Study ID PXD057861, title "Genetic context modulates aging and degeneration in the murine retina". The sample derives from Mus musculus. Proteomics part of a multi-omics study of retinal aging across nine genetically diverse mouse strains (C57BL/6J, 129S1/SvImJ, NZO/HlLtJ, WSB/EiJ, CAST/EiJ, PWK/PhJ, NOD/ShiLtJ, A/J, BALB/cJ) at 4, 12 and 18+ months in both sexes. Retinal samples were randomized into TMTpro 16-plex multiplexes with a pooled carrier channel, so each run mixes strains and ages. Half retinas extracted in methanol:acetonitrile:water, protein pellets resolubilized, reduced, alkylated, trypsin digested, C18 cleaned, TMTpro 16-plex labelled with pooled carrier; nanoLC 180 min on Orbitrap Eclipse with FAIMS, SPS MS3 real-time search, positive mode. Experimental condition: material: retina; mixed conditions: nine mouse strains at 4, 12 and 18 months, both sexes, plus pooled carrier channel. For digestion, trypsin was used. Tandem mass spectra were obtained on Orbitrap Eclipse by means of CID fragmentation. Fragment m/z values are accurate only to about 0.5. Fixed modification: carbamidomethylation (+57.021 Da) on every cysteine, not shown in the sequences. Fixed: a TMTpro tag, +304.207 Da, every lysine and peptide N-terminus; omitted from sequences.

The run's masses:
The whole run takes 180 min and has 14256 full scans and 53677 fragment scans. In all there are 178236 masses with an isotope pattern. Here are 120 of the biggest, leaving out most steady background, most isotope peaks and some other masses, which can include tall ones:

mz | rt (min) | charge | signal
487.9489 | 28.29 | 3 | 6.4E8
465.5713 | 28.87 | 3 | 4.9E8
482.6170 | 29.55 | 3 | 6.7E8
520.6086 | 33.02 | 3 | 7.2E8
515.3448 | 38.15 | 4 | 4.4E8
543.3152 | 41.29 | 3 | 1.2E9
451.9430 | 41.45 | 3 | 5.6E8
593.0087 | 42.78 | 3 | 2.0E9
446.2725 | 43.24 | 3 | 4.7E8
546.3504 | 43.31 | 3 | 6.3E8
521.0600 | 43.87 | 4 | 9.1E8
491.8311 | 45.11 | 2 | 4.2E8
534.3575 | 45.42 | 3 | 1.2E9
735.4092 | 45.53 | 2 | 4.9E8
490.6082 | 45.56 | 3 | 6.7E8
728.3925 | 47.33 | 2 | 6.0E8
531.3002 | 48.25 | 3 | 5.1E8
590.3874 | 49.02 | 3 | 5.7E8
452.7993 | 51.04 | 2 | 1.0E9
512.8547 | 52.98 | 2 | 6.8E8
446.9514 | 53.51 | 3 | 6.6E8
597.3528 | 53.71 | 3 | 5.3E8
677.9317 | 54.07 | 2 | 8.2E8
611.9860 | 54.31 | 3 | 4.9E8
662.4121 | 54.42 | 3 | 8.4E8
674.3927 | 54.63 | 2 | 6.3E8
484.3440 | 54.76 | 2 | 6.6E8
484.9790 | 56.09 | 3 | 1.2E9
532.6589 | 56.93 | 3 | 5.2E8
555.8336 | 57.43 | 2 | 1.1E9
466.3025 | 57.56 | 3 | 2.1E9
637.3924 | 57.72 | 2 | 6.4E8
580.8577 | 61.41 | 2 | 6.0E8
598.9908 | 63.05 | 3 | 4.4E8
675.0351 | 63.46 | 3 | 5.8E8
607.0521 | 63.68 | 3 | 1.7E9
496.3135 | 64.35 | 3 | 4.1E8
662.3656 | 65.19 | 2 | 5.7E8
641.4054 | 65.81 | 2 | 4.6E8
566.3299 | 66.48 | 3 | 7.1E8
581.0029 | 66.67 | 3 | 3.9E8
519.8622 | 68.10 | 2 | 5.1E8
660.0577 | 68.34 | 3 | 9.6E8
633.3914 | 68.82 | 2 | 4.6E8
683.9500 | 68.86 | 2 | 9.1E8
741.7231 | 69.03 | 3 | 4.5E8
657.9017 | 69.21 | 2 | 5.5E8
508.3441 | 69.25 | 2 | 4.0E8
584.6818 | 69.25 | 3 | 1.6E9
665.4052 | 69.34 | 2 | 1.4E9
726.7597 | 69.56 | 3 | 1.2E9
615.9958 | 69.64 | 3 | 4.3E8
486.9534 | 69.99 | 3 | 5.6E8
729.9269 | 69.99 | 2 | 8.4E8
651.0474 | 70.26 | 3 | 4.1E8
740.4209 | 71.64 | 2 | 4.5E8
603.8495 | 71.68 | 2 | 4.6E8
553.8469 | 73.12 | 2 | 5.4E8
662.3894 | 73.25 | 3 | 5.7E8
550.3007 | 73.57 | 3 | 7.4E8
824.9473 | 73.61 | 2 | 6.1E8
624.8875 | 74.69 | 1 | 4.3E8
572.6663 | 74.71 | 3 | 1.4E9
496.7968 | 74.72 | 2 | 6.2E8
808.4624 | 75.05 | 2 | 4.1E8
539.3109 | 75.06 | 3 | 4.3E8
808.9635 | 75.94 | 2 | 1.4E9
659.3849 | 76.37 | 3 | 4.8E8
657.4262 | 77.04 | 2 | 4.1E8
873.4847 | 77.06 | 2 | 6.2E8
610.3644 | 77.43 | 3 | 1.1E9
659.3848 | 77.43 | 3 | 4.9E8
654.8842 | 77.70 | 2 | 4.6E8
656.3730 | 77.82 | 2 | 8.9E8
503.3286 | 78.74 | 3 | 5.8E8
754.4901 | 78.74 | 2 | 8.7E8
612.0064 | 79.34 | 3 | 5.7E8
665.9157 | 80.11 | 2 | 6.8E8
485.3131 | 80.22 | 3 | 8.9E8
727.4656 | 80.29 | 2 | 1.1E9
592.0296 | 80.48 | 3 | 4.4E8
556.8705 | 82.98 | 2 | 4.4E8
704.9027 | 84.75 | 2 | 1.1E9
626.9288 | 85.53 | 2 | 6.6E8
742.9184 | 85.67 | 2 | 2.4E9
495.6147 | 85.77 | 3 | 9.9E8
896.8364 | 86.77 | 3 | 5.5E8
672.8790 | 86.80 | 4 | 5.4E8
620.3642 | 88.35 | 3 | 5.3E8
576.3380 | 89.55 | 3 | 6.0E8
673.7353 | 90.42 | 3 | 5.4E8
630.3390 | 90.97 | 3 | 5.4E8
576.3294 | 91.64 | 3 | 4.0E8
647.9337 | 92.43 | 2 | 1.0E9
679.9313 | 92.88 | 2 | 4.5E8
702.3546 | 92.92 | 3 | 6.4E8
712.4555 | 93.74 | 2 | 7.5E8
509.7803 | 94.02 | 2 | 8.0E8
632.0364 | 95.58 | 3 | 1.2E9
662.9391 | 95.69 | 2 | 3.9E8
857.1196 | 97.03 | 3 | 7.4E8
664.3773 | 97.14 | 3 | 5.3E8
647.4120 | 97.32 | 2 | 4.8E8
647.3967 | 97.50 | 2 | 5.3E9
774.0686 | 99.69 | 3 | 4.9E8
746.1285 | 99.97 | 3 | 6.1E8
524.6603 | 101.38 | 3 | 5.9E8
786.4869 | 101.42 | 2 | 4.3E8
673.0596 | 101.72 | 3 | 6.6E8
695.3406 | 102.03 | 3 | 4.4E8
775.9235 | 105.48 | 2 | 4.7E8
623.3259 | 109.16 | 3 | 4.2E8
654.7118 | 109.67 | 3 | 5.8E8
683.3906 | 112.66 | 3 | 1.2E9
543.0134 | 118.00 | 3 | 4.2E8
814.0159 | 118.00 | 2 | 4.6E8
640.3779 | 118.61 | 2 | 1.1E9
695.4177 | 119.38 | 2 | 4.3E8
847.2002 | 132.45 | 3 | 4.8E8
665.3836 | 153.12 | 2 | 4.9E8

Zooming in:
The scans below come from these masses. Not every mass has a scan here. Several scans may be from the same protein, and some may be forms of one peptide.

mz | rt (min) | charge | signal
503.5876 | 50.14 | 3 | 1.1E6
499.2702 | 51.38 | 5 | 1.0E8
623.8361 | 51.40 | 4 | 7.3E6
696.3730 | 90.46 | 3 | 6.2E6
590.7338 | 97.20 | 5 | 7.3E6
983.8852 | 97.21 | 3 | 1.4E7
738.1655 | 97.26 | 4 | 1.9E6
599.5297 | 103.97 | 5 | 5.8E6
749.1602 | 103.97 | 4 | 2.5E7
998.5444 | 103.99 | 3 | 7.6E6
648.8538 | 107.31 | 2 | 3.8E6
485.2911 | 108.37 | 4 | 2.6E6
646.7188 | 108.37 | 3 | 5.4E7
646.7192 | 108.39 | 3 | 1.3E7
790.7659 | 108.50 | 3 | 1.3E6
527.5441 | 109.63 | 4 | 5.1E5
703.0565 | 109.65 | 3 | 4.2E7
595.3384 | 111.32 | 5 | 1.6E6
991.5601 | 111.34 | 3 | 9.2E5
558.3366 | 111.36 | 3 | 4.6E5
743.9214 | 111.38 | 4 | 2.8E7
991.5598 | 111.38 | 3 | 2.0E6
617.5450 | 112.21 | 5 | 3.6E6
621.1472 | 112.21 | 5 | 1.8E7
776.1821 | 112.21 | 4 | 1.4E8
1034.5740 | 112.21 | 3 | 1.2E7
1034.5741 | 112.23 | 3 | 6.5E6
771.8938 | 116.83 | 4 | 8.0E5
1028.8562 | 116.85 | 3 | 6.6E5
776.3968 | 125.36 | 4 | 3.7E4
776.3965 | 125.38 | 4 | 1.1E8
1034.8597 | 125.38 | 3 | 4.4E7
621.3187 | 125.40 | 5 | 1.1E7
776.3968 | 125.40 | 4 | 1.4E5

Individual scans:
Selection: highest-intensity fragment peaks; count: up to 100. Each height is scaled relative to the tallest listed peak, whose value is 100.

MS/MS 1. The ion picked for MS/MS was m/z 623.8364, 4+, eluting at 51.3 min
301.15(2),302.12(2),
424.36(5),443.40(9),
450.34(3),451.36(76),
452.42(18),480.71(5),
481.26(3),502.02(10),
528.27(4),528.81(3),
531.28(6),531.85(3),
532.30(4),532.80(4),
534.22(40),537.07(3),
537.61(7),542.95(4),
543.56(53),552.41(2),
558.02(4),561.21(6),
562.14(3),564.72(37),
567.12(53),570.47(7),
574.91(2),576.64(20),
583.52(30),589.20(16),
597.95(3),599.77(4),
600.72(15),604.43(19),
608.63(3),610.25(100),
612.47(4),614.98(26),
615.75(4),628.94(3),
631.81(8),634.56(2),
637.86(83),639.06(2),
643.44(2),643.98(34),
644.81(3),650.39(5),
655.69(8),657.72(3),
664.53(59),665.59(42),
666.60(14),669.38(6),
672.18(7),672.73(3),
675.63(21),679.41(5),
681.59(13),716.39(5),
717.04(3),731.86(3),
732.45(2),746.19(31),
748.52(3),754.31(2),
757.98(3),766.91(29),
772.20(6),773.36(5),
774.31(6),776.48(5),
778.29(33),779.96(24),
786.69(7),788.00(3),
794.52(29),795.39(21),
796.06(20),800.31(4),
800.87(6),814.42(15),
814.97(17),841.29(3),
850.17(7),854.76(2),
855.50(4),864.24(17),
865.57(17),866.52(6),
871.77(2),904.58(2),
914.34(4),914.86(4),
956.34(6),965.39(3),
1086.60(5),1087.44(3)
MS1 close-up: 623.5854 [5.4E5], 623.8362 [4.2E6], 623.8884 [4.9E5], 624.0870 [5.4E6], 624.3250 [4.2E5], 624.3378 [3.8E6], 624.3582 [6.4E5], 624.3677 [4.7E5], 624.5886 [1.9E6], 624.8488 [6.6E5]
Top hit: LNFSHGTHEYHAETIK 0.99
Labelled peaks: b_9 3+ or b_5-H2O 2+ (443.40), y_1 (451.36), y_6 2+ (502.02), b_11 3+ (543.56), y_2 (564.72), b_12 3+ (567.12), y_12 3+ (576.64), y_7 2+ (583.52), b_13 3+ (610.25), b_14 3+ (643.98), b_9 2+ (664.53), b_15 3+ (681.59), b_10 2+ (746.19), y_10 2+ (766.91), y_4 (794.52), b_11 2+ (814.42), y_12 2+ (864.24), y_5 (865.57), y_5 13C (866.52)

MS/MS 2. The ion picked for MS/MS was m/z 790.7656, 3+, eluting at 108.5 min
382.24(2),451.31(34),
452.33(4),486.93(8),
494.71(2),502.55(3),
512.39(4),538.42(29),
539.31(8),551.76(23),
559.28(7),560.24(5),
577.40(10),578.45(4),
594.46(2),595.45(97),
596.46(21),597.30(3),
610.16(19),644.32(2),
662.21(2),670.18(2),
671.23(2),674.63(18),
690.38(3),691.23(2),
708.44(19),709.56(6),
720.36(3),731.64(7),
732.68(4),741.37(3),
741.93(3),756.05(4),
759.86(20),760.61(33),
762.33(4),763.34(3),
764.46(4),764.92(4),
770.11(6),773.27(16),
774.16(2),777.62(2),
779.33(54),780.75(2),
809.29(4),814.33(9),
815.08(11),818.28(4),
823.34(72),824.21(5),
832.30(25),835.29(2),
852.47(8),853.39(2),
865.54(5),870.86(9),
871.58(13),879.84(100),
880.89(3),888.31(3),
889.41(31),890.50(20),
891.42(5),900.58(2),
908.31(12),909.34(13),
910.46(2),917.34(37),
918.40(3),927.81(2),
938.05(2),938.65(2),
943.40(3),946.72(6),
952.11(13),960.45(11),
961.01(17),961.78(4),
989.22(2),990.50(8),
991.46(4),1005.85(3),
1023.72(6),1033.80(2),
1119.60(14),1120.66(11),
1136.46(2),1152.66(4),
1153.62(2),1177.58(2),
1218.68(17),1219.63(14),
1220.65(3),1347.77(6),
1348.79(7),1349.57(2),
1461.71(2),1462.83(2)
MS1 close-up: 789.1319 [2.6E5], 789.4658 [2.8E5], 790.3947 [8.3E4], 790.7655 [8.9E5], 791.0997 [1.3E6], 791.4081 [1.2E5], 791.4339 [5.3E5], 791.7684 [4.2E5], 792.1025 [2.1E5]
Top hit: GAD[Dehydrated]FLVTEVENGGSLGSK 0.80
Labelled peaks: y_1 (451.31), y_1 13C (452.33), y_2 (538.42), y_2 13C (539.31), y_3 (595.45), y_3 13C (596.46), b_9 2+ (610.16), b_10 2+ (674.63), y_4 (708.44), y_4 13C (709.56), y_12 2+ (741.37), b_12 2+ (759.86), b_13-H2O 2+ (779.33), b_14 2+ (832.30), y_6 (852.47), y_6 13C (853.39), b_6-H2O (871.58), b_6 (889.41), b_6 13C (890.50), b_16 2+ (917.34), b_17 2+ or y_16-H2O 2+ (960.45), b_7 (990.50), b_7 13C (991.46), y_8 (1023.72), b_8 (1119.60), b_8 13C (1120.66), y_9 (1152.66), y_9 13C (1153.62), b_9 (1218.68), b_9 13C (1219.63), b_10 (1347.77), b_11 (1461.71), b_11 13C (1462.83)

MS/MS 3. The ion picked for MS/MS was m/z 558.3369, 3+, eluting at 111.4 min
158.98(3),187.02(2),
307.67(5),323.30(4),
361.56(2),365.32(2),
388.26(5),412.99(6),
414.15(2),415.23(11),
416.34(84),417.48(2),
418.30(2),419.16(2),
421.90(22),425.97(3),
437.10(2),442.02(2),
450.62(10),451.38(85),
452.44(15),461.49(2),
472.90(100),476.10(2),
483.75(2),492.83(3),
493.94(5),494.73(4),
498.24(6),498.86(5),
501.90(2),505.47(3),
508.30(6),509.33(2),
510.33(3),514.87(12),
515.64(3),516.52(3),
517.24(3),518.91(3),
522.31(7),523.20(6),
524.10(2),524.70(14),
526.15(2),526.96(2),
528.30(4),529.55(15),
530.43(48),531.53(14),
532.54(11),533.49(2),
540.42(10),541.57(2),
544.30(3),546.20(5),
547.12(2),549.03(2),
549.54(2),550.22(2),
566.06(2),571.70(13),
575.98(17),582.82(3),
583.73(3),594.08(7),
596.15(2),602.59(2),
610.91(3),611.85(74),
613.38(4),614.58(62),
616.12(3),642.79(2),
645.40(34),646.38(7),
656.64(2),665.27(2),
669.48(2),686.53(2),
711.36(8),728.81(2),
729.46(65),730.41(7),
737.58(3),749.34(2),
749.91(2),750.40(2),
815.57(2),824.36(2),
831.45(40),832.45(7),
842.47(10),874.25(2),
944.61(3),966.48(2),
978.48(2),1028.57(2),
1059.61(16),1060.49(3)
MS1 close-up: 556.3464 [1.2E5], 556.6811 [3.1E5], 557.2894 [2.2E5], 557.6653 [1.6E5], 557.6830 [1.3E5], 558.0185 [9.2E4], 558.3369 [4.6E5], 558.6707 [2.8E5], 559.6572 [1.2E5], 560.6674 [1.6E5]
Top hit: NILWLDYK 0.99
Labelled peaks: b_4 2+ (416.34), y_4 2+ (421.90), y_1 (451.38), y_1 13C (452.44), b_5 2+ (472.90), y_5 2+ (514.87), b_6 2+ (530.43), y_6 2+ (571.70), b_7 2+ (611.85), y_2 (614.58), b_3 (645.40), b_3 13C (646.38), y_3 (729.46), y_3 13C (730.41), b_4 (831.45), b_4 13C (832.45), y_4 (842.47), b_5 (944.61), y_5 (1028.57), b_6 (1059.61), b_6 13C (1060.49)

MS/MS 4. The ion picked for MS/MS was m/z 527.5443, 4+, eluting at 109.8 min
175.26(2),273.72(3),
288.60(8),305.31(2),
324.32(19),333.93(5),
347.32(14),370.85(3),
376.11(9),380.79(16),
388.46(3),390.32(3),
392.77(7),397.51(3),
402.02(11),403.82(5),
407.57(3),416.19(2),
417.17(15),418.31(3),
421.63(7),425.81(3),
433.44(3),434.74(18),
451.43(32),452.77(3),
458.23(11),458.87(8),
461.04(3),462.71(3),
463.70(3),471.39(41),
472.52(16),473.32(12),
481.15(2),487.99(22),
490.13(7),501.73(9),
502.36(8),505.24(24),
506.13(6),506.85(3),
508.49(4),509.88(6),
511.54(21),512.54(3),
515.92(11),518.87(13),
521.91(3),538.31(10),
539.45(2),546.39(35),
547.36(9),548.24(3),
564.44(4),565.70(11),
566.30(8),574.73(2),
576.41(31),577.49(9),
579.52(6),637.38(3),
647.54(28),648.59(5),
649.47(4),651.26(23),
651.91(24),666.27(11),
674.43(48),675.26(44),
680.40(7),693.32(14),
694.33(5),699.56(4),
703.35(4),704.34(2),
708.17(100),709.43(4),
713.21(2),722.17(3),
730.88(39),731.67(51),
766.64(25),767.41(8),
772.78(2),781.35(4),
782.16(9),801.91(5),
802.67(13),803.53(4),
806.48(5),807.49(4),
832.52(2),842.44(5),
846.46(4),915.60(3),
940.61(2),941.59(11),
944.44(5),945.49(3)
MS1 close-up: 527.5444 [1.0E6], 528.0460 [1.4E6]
Top hit: AEAAIYHLQLFEELR 0.99
Labelled peaks: y_1 (175.26), y_5 2+ (347.32), b_1 (376.11), y_3 (417.17), y_3 13C (418.31), y_7-H2O 2+ (458.87), y_11 3+ (487.99), b_2 (505.24), b_2 13C (506.13), y_12 3+ (511.54), y_4 (546.39), y_4 13C (547.36), b_3 (576.41), b_3 13C (577.49), b_4 (647.54), b_4 13C (648.59), b_9 2+ (651.26), y_10 2+ (674.43), y_5 (693.32), y_5 13C (694.33), b_10 2+ (708.17), y_11 2+ (730.88), y_12 2+ (766.64), y_6 (806.48)

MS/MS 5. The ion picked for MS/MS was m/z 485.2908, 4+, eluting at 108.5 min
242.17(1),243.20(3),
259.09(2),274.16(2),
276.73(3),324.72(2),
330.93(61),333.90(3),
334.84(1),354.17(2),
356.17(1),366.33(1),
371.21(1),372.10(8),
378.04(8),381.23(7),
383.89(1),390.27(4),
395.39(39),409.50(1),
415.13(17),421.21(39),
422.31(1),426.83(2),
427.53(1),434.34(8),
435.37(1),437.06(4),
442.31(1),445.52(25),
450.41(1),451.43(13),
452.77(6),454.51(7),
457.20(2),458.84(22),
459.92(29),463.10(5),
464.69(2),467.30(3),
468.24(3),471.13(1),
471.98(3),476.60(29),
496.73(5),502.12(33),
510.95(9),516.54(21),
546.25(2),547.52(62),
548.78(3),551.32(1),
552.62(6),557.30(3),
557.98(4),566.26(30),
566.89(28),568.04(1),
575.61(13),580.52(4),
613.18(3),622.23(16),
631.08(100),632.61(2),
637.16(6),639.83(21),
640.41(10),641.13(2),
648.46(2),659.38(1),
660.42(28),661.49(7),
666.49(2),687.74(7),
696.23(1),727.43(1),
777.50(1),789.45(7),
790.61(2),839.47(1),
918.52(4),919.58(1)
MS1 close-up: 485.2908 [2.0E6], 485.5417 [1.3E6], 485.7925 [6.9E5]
Top hit: EILEELQLNTK 0.99
Labelled peaks: b_3 2+ (330.93), b_4 2+ (395.39), y_5-H2O 2+ (445.52), y_1 (451.43), y_5 2+ (454.51), b_5 2+ (459.92), y_6-H2O 2+ (502.12), y_6 2+ (510.95), b_6 2+ (516.54), b_2 (547.52), y_2 (552.62), y_7 2+ (575.61), b_7 2+ (580.52), y_8-H2O 2+ (631.08), y_8 2+ (639.83), y_3-H2O (648.46), b_3 (660.42), b_3 13C (661.49), y_3 (666.49), b_4 (789.45), b_4 13C (790.61), b_5 (918.52), b_5 13C (919.58)

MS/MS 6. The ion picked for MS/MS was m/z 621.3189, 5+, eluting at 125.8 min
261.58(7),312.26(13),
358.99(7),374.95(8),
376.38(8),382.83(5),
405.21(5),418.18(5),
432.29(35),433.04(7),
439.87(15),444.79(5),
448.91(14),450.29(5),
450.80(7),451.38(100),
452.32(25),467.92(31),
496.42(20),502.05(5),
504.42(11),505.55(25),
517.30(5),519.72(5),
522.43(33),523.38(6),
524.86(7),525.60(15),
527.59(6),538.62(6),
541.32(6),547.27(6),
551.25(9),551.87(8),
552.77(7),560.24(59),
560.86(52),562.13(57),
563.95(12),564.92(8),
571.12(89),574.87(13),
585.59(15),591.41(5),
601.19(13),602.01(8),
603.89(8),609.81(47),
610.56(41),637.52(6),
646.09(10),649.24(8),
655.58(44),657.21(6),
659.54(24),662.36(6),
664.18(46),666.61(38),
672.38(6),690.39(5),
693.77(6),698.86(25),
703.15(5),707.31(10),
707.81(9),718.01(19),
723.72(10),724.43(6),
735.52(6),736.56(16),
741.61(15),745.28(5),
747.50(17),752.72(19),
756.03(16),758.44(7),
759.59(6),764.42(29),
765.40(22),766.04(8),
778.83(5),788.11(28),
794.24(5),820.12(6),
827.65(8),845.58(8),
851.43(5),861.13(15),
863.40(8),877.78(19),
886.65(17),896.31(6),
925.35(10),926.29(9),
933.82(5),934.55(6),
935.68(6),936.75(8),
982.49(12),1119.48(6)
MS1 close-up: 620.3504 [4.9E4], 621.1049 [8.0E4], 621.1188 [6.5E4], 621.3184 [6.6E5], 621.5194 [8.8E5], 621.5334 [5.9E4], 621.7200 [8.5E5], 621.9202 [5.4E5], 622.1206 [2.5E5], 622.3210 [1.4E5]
Top hit: AEGSDVANAVLDGADCIMLSGETAK 0.99
Labelled peaks: y_3 2+ (312.26), b_1 (376.38), y_6 2+ (448.91), y_1 (451.38), y_1 13C (452.32), b_7 2+ (467.92), y_2-H2O (504.42), y_7 2+ or b_2 (505.55), y_2 (522.43), y_2 13C (523.38), b_3 (562.13), y_8 2+ (571.12), b_11 2+ (666.61), y_4-NH3 (735.52), b_13 2+ or y_4 (752.72), b_5 (764.42), b_14 2+ (788.11), b_6 (863.40), y_14 2+ (886.65), b_16 2+ (925.35), b_7 (934.55), b_9 (1119.48)

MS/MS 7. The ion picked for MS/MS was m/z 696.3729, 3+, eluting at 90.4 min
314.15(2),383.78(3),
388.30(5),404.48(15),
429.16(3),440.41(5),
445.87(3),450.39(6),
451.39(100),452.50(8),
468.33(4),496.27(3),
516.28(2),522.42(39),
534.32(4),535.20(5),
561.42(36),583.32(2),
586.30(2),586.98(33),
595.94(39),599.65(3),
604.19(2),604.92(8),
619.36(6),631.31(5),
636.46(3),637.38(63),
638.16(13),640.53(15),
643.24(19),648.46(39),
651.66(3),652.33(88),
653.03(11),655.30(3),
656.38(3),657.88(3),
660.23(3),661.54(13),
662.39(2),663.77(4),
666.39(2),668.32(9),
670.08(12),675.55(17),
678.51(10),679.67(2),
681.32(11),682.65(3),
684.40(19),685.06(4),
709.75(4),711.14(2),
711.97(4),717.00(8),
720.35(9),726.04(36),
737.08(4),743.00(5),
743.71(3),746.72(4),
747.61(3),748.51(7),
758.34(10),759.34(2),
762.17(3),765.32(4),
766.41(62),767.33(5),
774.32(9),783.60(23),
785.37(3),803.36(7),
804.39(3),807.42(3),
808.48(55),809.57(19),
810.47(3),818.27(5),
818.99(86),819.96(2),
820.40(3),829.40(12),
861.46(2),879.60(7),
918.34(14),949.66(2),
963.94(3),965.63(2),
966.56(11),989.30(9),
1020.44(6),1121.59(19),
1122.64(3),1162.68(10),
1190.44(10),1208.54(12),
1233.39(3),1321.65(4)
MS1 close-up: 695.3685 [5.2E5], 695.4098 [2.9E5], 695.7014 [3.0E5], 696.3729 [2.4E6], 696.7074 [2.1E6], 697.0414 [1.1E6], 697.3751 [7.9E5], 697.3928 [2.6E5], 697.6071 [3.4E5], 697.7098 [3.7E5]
Top hit: VMICPDTSLEDAK 0.99
Labelled peaks: y_1 (451.39), y_1 13C (452.50), y_2 (522.42), y_7 2+ (534.32), b_7 2+ (561.42), b_8-H2O 2+ (595.94), b_8 2+ (604.92), y_3-H2O (619.36), y_3 (637.38), y_9 2+ (640.53), b_3 (648.46), b_9-H2O 2+ (652.33), b_9 2+ (661.54), y_10 2+ (720.35), b_10 2+ (726.04), y_4 (766.41), y_4 13C (767.33), b_11-H2O 2+ (774.32), b_11 2+ (783.60), b_4 (808.48), b_4 13C (809.57), b_12 2+ (818.99), y_5 (879.60), y_6 (966.56), b_7 (1121.59), b_7 13C (1122.64), b_8 (1208.54), b_9 (1321.65)

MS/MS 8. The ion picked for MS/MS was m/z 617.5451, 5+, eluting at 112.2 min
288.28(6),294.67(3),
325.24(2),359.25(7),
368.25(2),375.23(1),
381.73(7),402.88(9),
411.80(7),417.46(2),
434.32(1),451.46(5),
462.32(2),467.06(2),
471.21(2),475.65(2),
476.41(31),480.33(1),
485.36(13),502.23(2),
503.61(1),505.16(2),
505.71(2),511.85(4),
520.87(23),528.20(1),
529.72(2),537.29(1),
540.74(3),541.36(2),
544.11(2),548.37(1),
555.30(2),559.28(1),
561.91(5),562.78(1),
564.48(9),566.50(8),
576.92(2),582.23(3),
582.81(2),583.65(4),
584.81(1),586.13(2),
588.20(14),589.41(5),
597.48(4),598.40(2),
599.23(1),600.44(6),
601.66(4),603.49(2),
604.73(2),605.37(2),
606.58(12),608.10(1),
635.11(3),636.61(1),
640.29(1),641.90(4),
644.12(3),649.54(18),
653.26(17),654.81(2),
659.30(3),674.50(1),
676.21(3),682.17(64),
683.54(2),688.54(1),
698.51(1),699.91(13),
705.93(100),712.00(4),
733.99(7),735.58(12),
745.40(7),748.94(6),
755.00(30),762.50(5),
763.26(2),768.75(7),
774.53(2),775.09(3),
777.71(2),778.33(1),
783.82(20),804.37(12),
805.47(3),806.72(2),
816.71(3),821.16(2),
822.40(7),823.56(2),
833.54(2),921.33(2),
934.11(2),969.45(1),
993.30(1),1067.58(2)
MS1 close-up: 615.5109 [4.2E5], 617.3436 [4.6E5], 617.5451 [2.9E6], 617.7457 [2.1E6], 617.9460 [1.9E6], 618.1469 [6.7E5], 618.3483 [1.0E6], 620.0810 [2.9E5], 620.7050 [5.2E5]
Top hit: no peptide assigned

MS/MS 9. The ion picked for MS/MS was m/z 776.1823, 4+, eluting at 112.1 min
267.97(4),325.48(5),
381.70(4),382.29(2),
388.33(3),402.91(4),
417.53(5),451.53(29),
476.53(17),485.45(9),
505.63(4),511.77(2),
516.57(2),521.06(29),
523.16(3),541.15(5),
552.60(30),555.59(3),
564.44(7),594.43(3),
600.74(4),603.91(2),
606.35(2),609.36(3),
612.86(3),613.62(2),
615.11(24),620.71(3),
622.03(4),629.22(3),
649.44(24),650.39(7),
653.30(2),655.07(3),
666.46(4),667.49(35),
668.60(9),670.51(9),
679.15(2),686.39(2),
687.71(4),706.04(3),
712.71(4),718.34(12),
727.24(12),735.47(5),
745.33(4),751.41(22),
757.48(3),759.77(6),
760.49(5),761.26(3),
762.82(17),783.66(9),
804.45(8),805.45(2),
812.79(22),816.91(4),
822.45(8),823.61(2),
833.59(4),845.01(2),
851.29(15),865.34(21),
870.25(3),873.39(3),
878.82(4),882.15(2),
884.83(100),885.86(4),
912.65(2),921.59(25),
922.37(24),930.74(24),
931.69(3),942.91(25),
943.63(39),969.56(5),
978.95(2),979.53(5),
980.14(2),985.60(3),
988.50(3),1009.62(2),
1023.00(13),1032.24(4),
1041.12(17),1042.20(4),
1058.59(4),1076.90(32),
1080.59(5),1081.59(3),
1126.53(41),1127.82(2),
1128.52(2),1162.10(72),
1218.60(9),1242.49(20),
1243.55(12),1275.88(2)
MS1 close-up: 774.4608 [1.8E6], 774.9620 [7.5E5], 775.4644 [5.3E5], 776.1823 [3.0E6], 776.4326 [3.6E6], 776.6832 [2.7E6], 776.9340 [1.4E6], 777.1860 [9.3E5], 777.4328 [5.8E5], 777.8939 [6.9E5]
Top hit: EATESFASDPILYRPVAVALDTK 0.99
Labelled peaks: y_1 (451.53), b_6 2+ (485.45), b_7 2+ (521.06), y_2 (552.60), b_3 (606.35), y_3-H2O (649.44), y_3-H2O 13C (650.39), y_3 (667.49), y_3 13C (668.60), b_10 2+ (670.51), b_11 2+ (727.24), b_4 (735.47), b_12 2+ (783.66), b_5-H2O (804.45), b_5-H2O 13C (805.45), b_5 (822.45), b_5 13C (823.61), y_5-H2O (833.59), b_13 2+ (865.34), y_14-H2O 2+ (921.59), y_14 2+ (930.74), b_14 2+ (942.91), b_6 (969.56), b_16 2+ (1041.12), b_17 2+ (1076.90), b_18 2+ (1126.53), b_19 2+ (1162.10), b_20 2+ (1218.60), b_9 (1242.49), b_9 13C (1243.55), b_21 2+ (1275.88)

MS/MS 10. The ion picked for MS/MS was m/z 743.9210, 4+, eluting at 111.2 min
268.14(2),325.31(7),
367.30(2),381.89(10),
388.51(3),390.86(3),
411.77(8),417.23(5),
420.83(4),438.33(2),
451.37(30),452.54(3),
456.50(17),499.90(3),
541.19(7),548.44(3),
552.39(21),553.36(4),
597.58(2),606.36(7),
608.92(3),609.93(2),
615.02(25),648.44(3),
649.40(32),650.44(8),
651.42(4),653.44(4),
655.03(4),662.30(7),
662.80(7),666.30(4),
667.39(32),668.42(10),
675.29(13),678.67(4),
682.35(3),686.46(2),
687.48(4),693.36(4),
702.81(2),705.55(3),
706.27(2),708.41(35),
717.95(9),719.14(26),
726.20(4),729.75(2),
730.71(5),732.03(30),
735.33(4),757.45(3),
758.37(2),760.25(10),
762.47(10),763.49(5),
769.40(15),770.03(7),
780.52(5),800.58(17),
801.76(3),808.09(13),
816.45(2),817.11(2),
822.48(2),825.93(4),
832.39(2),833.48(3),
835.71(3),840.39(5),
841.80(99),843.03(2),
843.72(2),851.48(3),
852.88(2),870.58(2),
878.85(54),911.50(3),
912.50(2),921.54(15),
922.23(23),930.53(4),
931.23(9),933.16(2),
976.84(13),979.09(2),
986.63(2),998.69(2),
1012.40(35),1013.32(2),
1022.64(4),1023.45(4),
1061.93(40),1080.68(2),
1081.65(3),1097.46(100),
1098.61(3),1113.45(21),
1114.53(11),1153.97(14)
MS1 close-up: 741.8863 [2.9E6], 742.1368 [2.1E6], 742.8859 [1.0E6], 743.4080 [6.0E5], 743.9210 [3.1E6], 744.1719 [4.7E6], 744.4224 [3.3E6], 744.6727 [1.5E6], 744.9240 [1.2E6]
Relative to scan 9, the neutral mass is about 129.05 Da lighter. The peaks in common include that scan's y_1, y_2, y_3 and y_14 2+. Shifted by that mass, divided by the ion's charge: that scan's b_4 to 606.36 (b_3 here), b_5 to 693.36 (b_4 here), b_6 to 840.39 (b_5 here), b_7 2+ to 456.50 (b_6 2+ here), b_9 to 1113.45 (b_8 here).
Top hit: ATESFASDPILYRPVAVALDTK 0.99
Labelled peaks: y_1 (451.37), y_1 13C (452.54), b_6 2+ (456.50), y_2 (552.39), y_2 13C (553.36), b_3 (606.36), y_3-H2O (649.40), y_3-H2O 13C (650.44), y_3 (667.39), y_3 13C (668.42), b_4-H2O (675.29), b_4 (693.36), b_11 2+ (719.14), y_4-H2O (762.47), y_11 2+ (769.40), y_4 (780.52), b_12 2+ (800.58), b_5-H2O (822.48), b_5 (840.39), y_5 (851.48), b_13 2+ (878.85), b_6 (911.50), b_6 13C (912.50), y_14-H2O 2+ (921.54), y_14 2+ (930.53), b_15 2+ (976.84), b_16 2+ (1012.40), b_17 2+ (1061.93), b_18 2+ (1097.46), b_8 (1113.45), b_8 13C (1114.53), b_19 2+ (1153.97)

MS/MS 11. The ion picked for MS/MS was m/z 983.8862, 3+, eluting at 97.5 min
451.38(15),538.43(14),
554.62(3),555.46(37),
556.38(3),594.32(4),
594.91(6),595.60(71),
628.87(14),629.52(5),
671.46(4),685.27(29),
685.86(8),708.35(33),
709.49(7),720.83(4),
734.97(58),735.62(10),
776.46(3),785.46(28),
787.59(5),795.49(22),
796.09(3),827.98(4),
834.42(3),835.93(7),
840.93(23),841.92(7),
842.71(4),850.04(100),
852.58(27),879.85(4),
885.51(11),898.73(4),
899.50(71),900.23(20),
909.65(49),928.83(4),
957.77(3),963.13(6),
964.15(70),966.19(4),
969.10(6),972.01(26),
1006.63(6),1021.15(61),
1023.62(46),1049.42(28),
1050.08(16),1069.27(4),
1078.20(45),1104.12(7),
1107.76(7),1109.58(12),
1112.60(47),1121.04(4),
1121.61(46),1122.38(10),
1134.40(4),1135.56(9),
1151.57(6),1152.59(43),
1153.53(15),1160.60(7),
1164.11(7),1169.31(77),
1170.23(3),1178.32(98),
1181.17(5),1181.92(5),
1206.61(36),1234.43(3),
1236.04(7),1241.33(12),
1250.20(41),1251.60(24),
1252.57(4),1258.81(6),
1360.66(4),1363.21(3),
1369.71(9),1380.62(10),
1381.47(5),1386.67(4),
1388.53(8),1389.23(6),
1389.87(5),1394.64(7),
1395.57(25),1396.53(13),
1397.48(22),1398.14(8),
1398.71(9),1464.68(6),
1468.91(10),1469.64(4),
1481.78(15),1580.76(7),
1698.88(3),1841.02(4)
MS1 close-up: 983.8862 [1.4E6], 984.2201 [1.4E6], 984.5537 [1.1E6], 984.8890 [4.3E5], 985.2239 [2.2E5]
Top hit: EKGADFLVTEVENGGSLGSK 0.99
Labelled peaks: y_1 (451.38), y_2 (538.43), b_5 2+ (555.46), y_3 (595.60), b_6 2+ (628.87), b_7 2+ (685.27), y_4 (708.35), y_4 13C (709.49), b_8 2+ (734.97), b_9 2+ (785.46), y_5 (795.49), b_10-H2O 2+ (840.93), b_10 2+ (850.04), y_6 (852.58), b_11 2+ (899.50), y_7 (909.65), b_12 2+ (964.15), y_8-NH3 (1006.63), b_13 2+ (1021.15), y_8 (1023.62), b_14 2+ (1049.42), b_15 2+ (1078.20), b_5 (1109.58), b_16-H2O 2+ (1112.60), b_16 2+ (1121.61), y_9-NH3 (1135.56), y_9 (1152.59), y_9 13C (1153.53), b_17-H2O 2+ (1169.31), b_17 2+ (1178.32), b_18 2+ (1206.61), b_19-H2O 2+ (1241.33), b_19 2+ (1250.20), y_10 (1251.60), y_10 13C (1252.57), y_19 2+ (1258.81), b_7 (1369.71), y_11 (1380.62), y_11 13C (1381.47), b_8 (1468.91), y_12 (1481.78), y_13 (1580.76), b_10 (1698.88), y_15 (1841.02)

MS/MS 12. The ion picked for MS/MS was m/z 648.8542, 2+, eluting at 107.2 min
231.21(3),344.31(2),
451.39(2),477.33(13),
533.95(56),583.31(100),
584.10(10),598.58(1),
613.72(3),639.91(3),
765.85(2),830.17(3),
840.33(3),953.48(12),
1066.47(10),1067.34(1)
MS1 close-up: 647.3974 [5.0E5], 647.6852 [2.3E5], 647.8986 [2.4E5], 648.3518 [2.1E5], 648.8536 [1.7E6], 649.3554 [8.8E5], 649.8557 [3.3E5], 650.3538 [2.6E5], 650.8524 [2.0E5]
Top hit: CCSGAIIVL 0.90
Labelled peaks: y_2 (231.21), y_3 (344.31), p-H2O 2+ (639.91), b_5 (840.33), b_6 (953.48), b_7 (1066.47), b_7 13C (1067.34)

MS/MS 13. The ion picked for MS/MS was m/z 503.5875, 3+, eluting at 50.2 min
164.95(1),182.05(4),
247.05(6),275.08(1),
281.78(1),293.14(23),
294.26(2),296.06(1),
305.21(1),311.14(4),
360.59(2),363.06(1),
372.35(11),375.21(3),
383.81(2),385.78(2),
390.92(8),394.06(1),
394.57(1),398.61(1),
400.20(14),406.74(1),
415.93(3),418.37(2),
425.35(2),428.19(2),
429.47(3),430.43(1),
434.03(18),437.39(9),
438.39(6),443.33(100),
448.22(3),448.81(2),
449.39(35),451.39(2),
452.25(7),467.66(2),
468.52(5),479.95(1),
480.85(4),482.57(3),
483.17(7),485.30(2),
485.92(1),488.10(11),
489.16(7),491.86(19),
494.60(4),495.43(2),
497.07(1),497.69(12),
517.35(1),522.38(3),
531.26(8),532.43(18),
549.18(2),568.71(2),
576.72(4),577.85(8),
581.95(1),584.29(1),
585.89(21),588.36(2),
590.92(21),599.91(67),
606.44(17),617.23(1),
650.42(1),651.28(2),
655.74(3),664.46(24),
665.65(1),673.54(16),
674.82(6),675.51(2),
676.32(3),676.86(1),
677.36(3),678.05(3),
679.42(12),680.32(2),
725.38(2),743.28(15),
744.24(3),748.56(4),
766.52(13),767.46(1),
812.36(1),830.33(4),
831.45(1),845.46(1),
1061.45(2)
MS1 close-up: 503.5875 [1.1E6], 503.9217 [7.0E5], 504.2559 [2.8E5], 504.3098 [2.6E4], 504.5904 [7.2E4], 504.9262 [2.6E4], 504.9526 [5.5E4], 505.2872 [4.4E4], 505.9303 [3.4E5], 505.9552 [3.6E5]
Top hit: LNFSHGTHEY 0.99
Labelled peaks: y_1 (182.05), y_2-H2O (293.14), y_2 (311.14), y_6 2+ (372.35), y_7 2+ (415.93), b_1 (418.37), b_9 3+ or b_5-H2O 2+ (443.33), y_3 (448.22), b_5 2+ (452.25), p-H2O 3+ (497.69), b_2 (532.43), b_8-H2O 2+ (590.92), b_8 2+ (599.91), y_5 (606.44), b_9 2+ (664.46), b_3 (679.42), b_3 13C (680.32), y_6 (743.28), y_6 13C (744.24), b_4-H2O (748.56), b_4 (766.52), b_4 13C (767.46), y_7 (830.33), y_7 13C (831.45)

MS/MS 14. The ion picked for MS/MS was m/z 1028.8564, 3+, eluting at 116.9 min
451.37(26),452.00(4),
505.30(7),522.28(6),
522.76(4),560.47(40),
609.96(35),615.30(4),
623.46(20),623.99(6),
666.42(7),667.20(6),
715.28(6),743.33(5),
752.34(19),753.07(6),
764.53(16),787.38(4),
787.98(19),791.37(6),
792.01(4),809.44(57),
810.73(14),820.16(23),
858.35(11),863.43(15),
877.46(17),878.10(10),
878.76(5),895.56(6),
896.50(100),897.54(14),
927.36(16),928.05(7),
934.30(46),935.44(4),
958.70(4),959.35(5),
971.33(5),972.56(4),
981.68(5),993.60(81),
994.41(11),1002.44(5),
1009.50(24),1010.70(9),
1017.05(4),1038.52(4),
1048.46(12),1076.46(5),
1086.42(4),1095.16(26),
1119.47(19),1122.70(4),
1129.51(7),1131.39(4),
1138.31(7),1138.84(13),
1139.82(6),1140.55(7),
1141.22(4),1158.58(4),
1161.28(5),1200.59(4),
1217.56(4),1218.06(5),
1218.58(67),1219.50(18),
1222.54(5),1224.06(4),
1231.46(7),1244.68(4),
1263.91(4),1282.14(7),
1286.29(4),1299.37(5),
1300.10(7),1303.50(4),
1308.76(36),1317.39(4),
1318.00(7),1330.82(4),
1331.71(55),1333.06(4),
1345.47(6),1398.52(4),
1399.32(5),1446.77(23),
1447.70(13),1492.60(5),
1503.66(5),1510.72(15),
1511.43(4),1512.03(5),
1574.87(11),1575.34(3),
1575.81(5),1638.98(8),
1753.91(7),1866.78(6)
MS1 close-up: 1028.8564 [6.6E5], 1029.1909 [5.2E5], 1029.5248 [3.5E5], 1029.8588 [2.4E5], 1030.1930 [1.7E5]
Compared with scan 6, the neutral mass is about 18.01 Da lighter. Recurring here: scan 6's b_5, b_6, b_9, b_14 2+, y_1 and y_2. Moved by the same mass, divided by the ion's charge: scan 6's y_14 2+ to 877.46.
Top hit: AEGSDVANAVLDGAD[Dehydrated]CIMLSGETAK 0.85
Labelled peaks: y_1 (451.37), y_2 (522.28), b_9 2+ (560.47), b_10 2+ (609.96), y_3 (623.46), y_4 or b_13 2+ (752.34), b_5 (764.53), b_14 2+ (787.98), y_5 (809.44), y_13 2+ (820.16), b_6 (863.43), y_14 2+ (877.46), y_6 (896.50), y_6 13C (897.54), y_15 2+ or b_7 (934.30), y_7 (1009.50), b_18 2+ (1038.52), b_8 (1048.46), b_19 2+ (1095.16), b_9 (1119.47), b_20 2+ (1138.84), y_8 (1140.55), y_20 2+ (1161.28), b_10-H2O (1200.59), b_10 or y_21 2+ (1218.58), b_24-H2O 2+ (1308.76), b_11 (1331.71), b_12 (1446.77), b_12 13C (1447.70), b_13 (1503.66), y_11 (1510.72), b_14 (1574.87), y_13 (1638.98), y_14 (1753.91), y_15 (1866.78)

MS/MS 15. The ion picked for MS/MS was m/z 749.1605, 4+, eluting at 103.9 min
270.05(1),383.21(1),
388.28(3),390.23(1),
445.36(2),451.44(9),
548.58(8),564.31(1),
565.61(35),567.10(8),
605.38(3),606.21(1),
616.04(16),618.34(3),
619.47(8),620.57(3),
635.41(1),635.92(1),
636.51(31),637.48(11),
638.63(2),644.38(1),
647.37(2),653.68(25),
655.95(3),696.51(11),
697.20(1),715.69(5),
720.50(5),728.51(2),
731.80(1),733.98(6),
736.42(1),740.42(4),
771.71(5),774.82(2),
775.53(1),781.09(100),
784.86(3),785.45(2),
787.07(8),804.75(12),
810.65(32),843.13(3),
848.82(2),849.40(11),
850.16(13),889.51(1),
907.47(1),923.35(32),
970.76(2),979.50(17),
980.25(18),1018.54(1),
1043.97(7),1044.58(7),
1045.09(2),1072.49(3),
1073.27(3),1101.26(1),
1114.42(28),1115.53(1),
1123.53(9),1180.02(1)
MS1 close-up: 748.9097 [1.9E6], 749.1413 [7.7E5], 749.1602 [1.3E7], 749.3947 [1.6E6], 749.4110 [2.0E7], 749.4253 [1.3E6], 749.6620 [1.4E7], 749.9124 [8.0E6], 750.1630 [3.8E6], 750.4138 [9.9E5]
Top hit: EDDKLTEEEFIEGTLANK 0.99
Labelled peaks: y_1 (451.44), y_2 (565.61), b_5 2+ (605.38), y_3-NH3 (619.47), y_3-NH3 13C (620.57), y_3 (636.51), y_3 13C (637.48), b_6 2+ (655.95), b_7 2+ (720.50), b_9 2+ (849.40), b_10 2+ (923.35), b_11-H2O 2+ (970.76), b_11 2+ (979.50), b_13 2+ (1072.49), b_14-H2O 2+ (1114.42), b_14 2+ (1123.53)

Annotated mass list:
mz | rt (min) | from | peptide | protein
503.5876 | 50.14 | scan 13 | LNFSHGTHEY | Pkm
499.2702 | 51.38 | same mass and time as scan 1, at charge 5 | LNFSHGTHEYHAETIK | Pkm
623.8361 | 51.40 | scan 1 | LNFSHGTHEYHAETIK | Pkm
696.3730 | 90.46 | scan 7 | VMICPDTSLEDAK | Park7
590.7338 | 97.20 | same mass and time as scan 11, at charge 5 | EKGADFLVTEVENGGSLGSK | Pkm
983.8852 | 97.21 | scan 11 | EKGADFLVTEVENGGSLGSK | Pkm
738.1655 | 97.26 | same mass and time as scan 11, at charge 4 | EKGADFLVTEVENGGSLGSK | Pkm
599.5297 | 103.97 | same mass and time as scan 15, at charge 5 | EDDKLTEEEFIEGTLANK | Rcvrn
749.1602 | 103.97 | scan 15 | EDDKLTEEEFIEGTLANK | Rcvrn
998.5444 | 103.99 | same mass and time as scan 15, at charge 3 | EDDKLTEEEFIEGTLANK | Rcvrn
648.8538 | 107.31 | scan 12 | CCSGAIIVL | Pkm
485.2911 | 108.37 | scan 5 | EILEELQLNTK | Rcvrn
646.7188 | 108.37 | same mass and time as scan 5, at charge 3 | EILEELQLNTK | Rcvrn
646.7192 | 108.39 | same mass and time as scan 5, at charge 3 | EILEELQLNTK | Rcvrn
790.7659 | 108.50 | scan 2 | GAD[Dehydrated]FLVTEVENGGSLGSK (uncertain) | Pkm, if the peptide is right
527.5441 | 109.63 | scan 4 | AEAAIYHLQLFEELR | Pkm
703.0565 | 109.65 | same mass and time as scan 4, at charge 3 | AEAAIYHLQLFEELR | Pkm
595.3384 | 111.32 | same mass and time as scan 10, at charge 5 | ATESFASDPILYRPVAVALDTK | Pkm
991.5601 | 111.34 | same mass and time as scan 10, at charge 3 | ATESFASDPILYRPVAVALDTK | Pkm
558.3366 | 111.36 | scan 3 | NILWLDYK | Pkm
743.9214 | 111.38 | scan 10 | ATESFASDPILYRPVAVALDTK | Pkm
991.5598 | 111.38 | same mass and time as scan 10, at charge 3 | ATESFASDPILYRPVAVALDTK | Pkm
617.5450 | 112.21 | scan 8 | unknown | -
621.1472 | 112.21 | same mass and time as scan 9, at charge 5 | EATESFASDPILYRPVAVALDTK | Pkm
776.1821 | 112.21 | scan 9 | EATESFASDPILYRPVAVALDTK | Pkm
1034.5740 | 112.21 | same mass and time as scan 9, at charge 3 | EATESFASDPILYRPVAVALDTK | Pkm
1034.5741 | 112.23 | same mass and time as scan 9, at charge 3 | EATESFASDPILYRPVAVALDTK | Pkm
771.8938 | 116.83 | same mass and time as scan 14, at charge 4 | AEGSDVANAVLDGAD[Dehydrated]CIMLSGETAK | Pkm
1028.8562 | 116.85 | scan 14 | AEGSDVANAVLDGAD[Dehydrated]CIMLSGETAK | Pkm
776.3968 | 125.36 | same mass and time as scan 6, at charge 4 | AEGSDVANAVLDGADCIMLSGETAK | Pkm
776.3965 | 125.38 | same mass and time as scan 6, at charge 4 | AEGSDVANAVLDGADCIMLSGETAK | Pkm
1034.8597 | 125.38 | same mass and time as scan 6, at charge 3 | AEGSDVANAVLDGADCIMLSGETAK | Pkm
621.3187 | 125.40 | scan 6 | AEGSDVANAVLDGADCIMLSGETAK | Pkm
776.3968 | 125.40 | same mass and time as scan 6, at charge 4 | AEGSDVANAVLDGADCIMLSGETAK | Pkm

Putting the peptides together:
- Scans 1, 3, 4, 6, 9, 10, 11, 12, 13 and 14: 9 peptides of Pyruvate kinase PKM (Pkm, P52480). These scans cover residues 74-89, 93-115, 155-162, 187-206, 343-367, 385-399 and 423-431 of its 531 residues. Scan 2 may belong here too.
- Scans 5 and 15: 2 peptides of Recoverin (Rcvrn, P34057). These scans cover residues 12-22 and 163-180 of its 202 residues.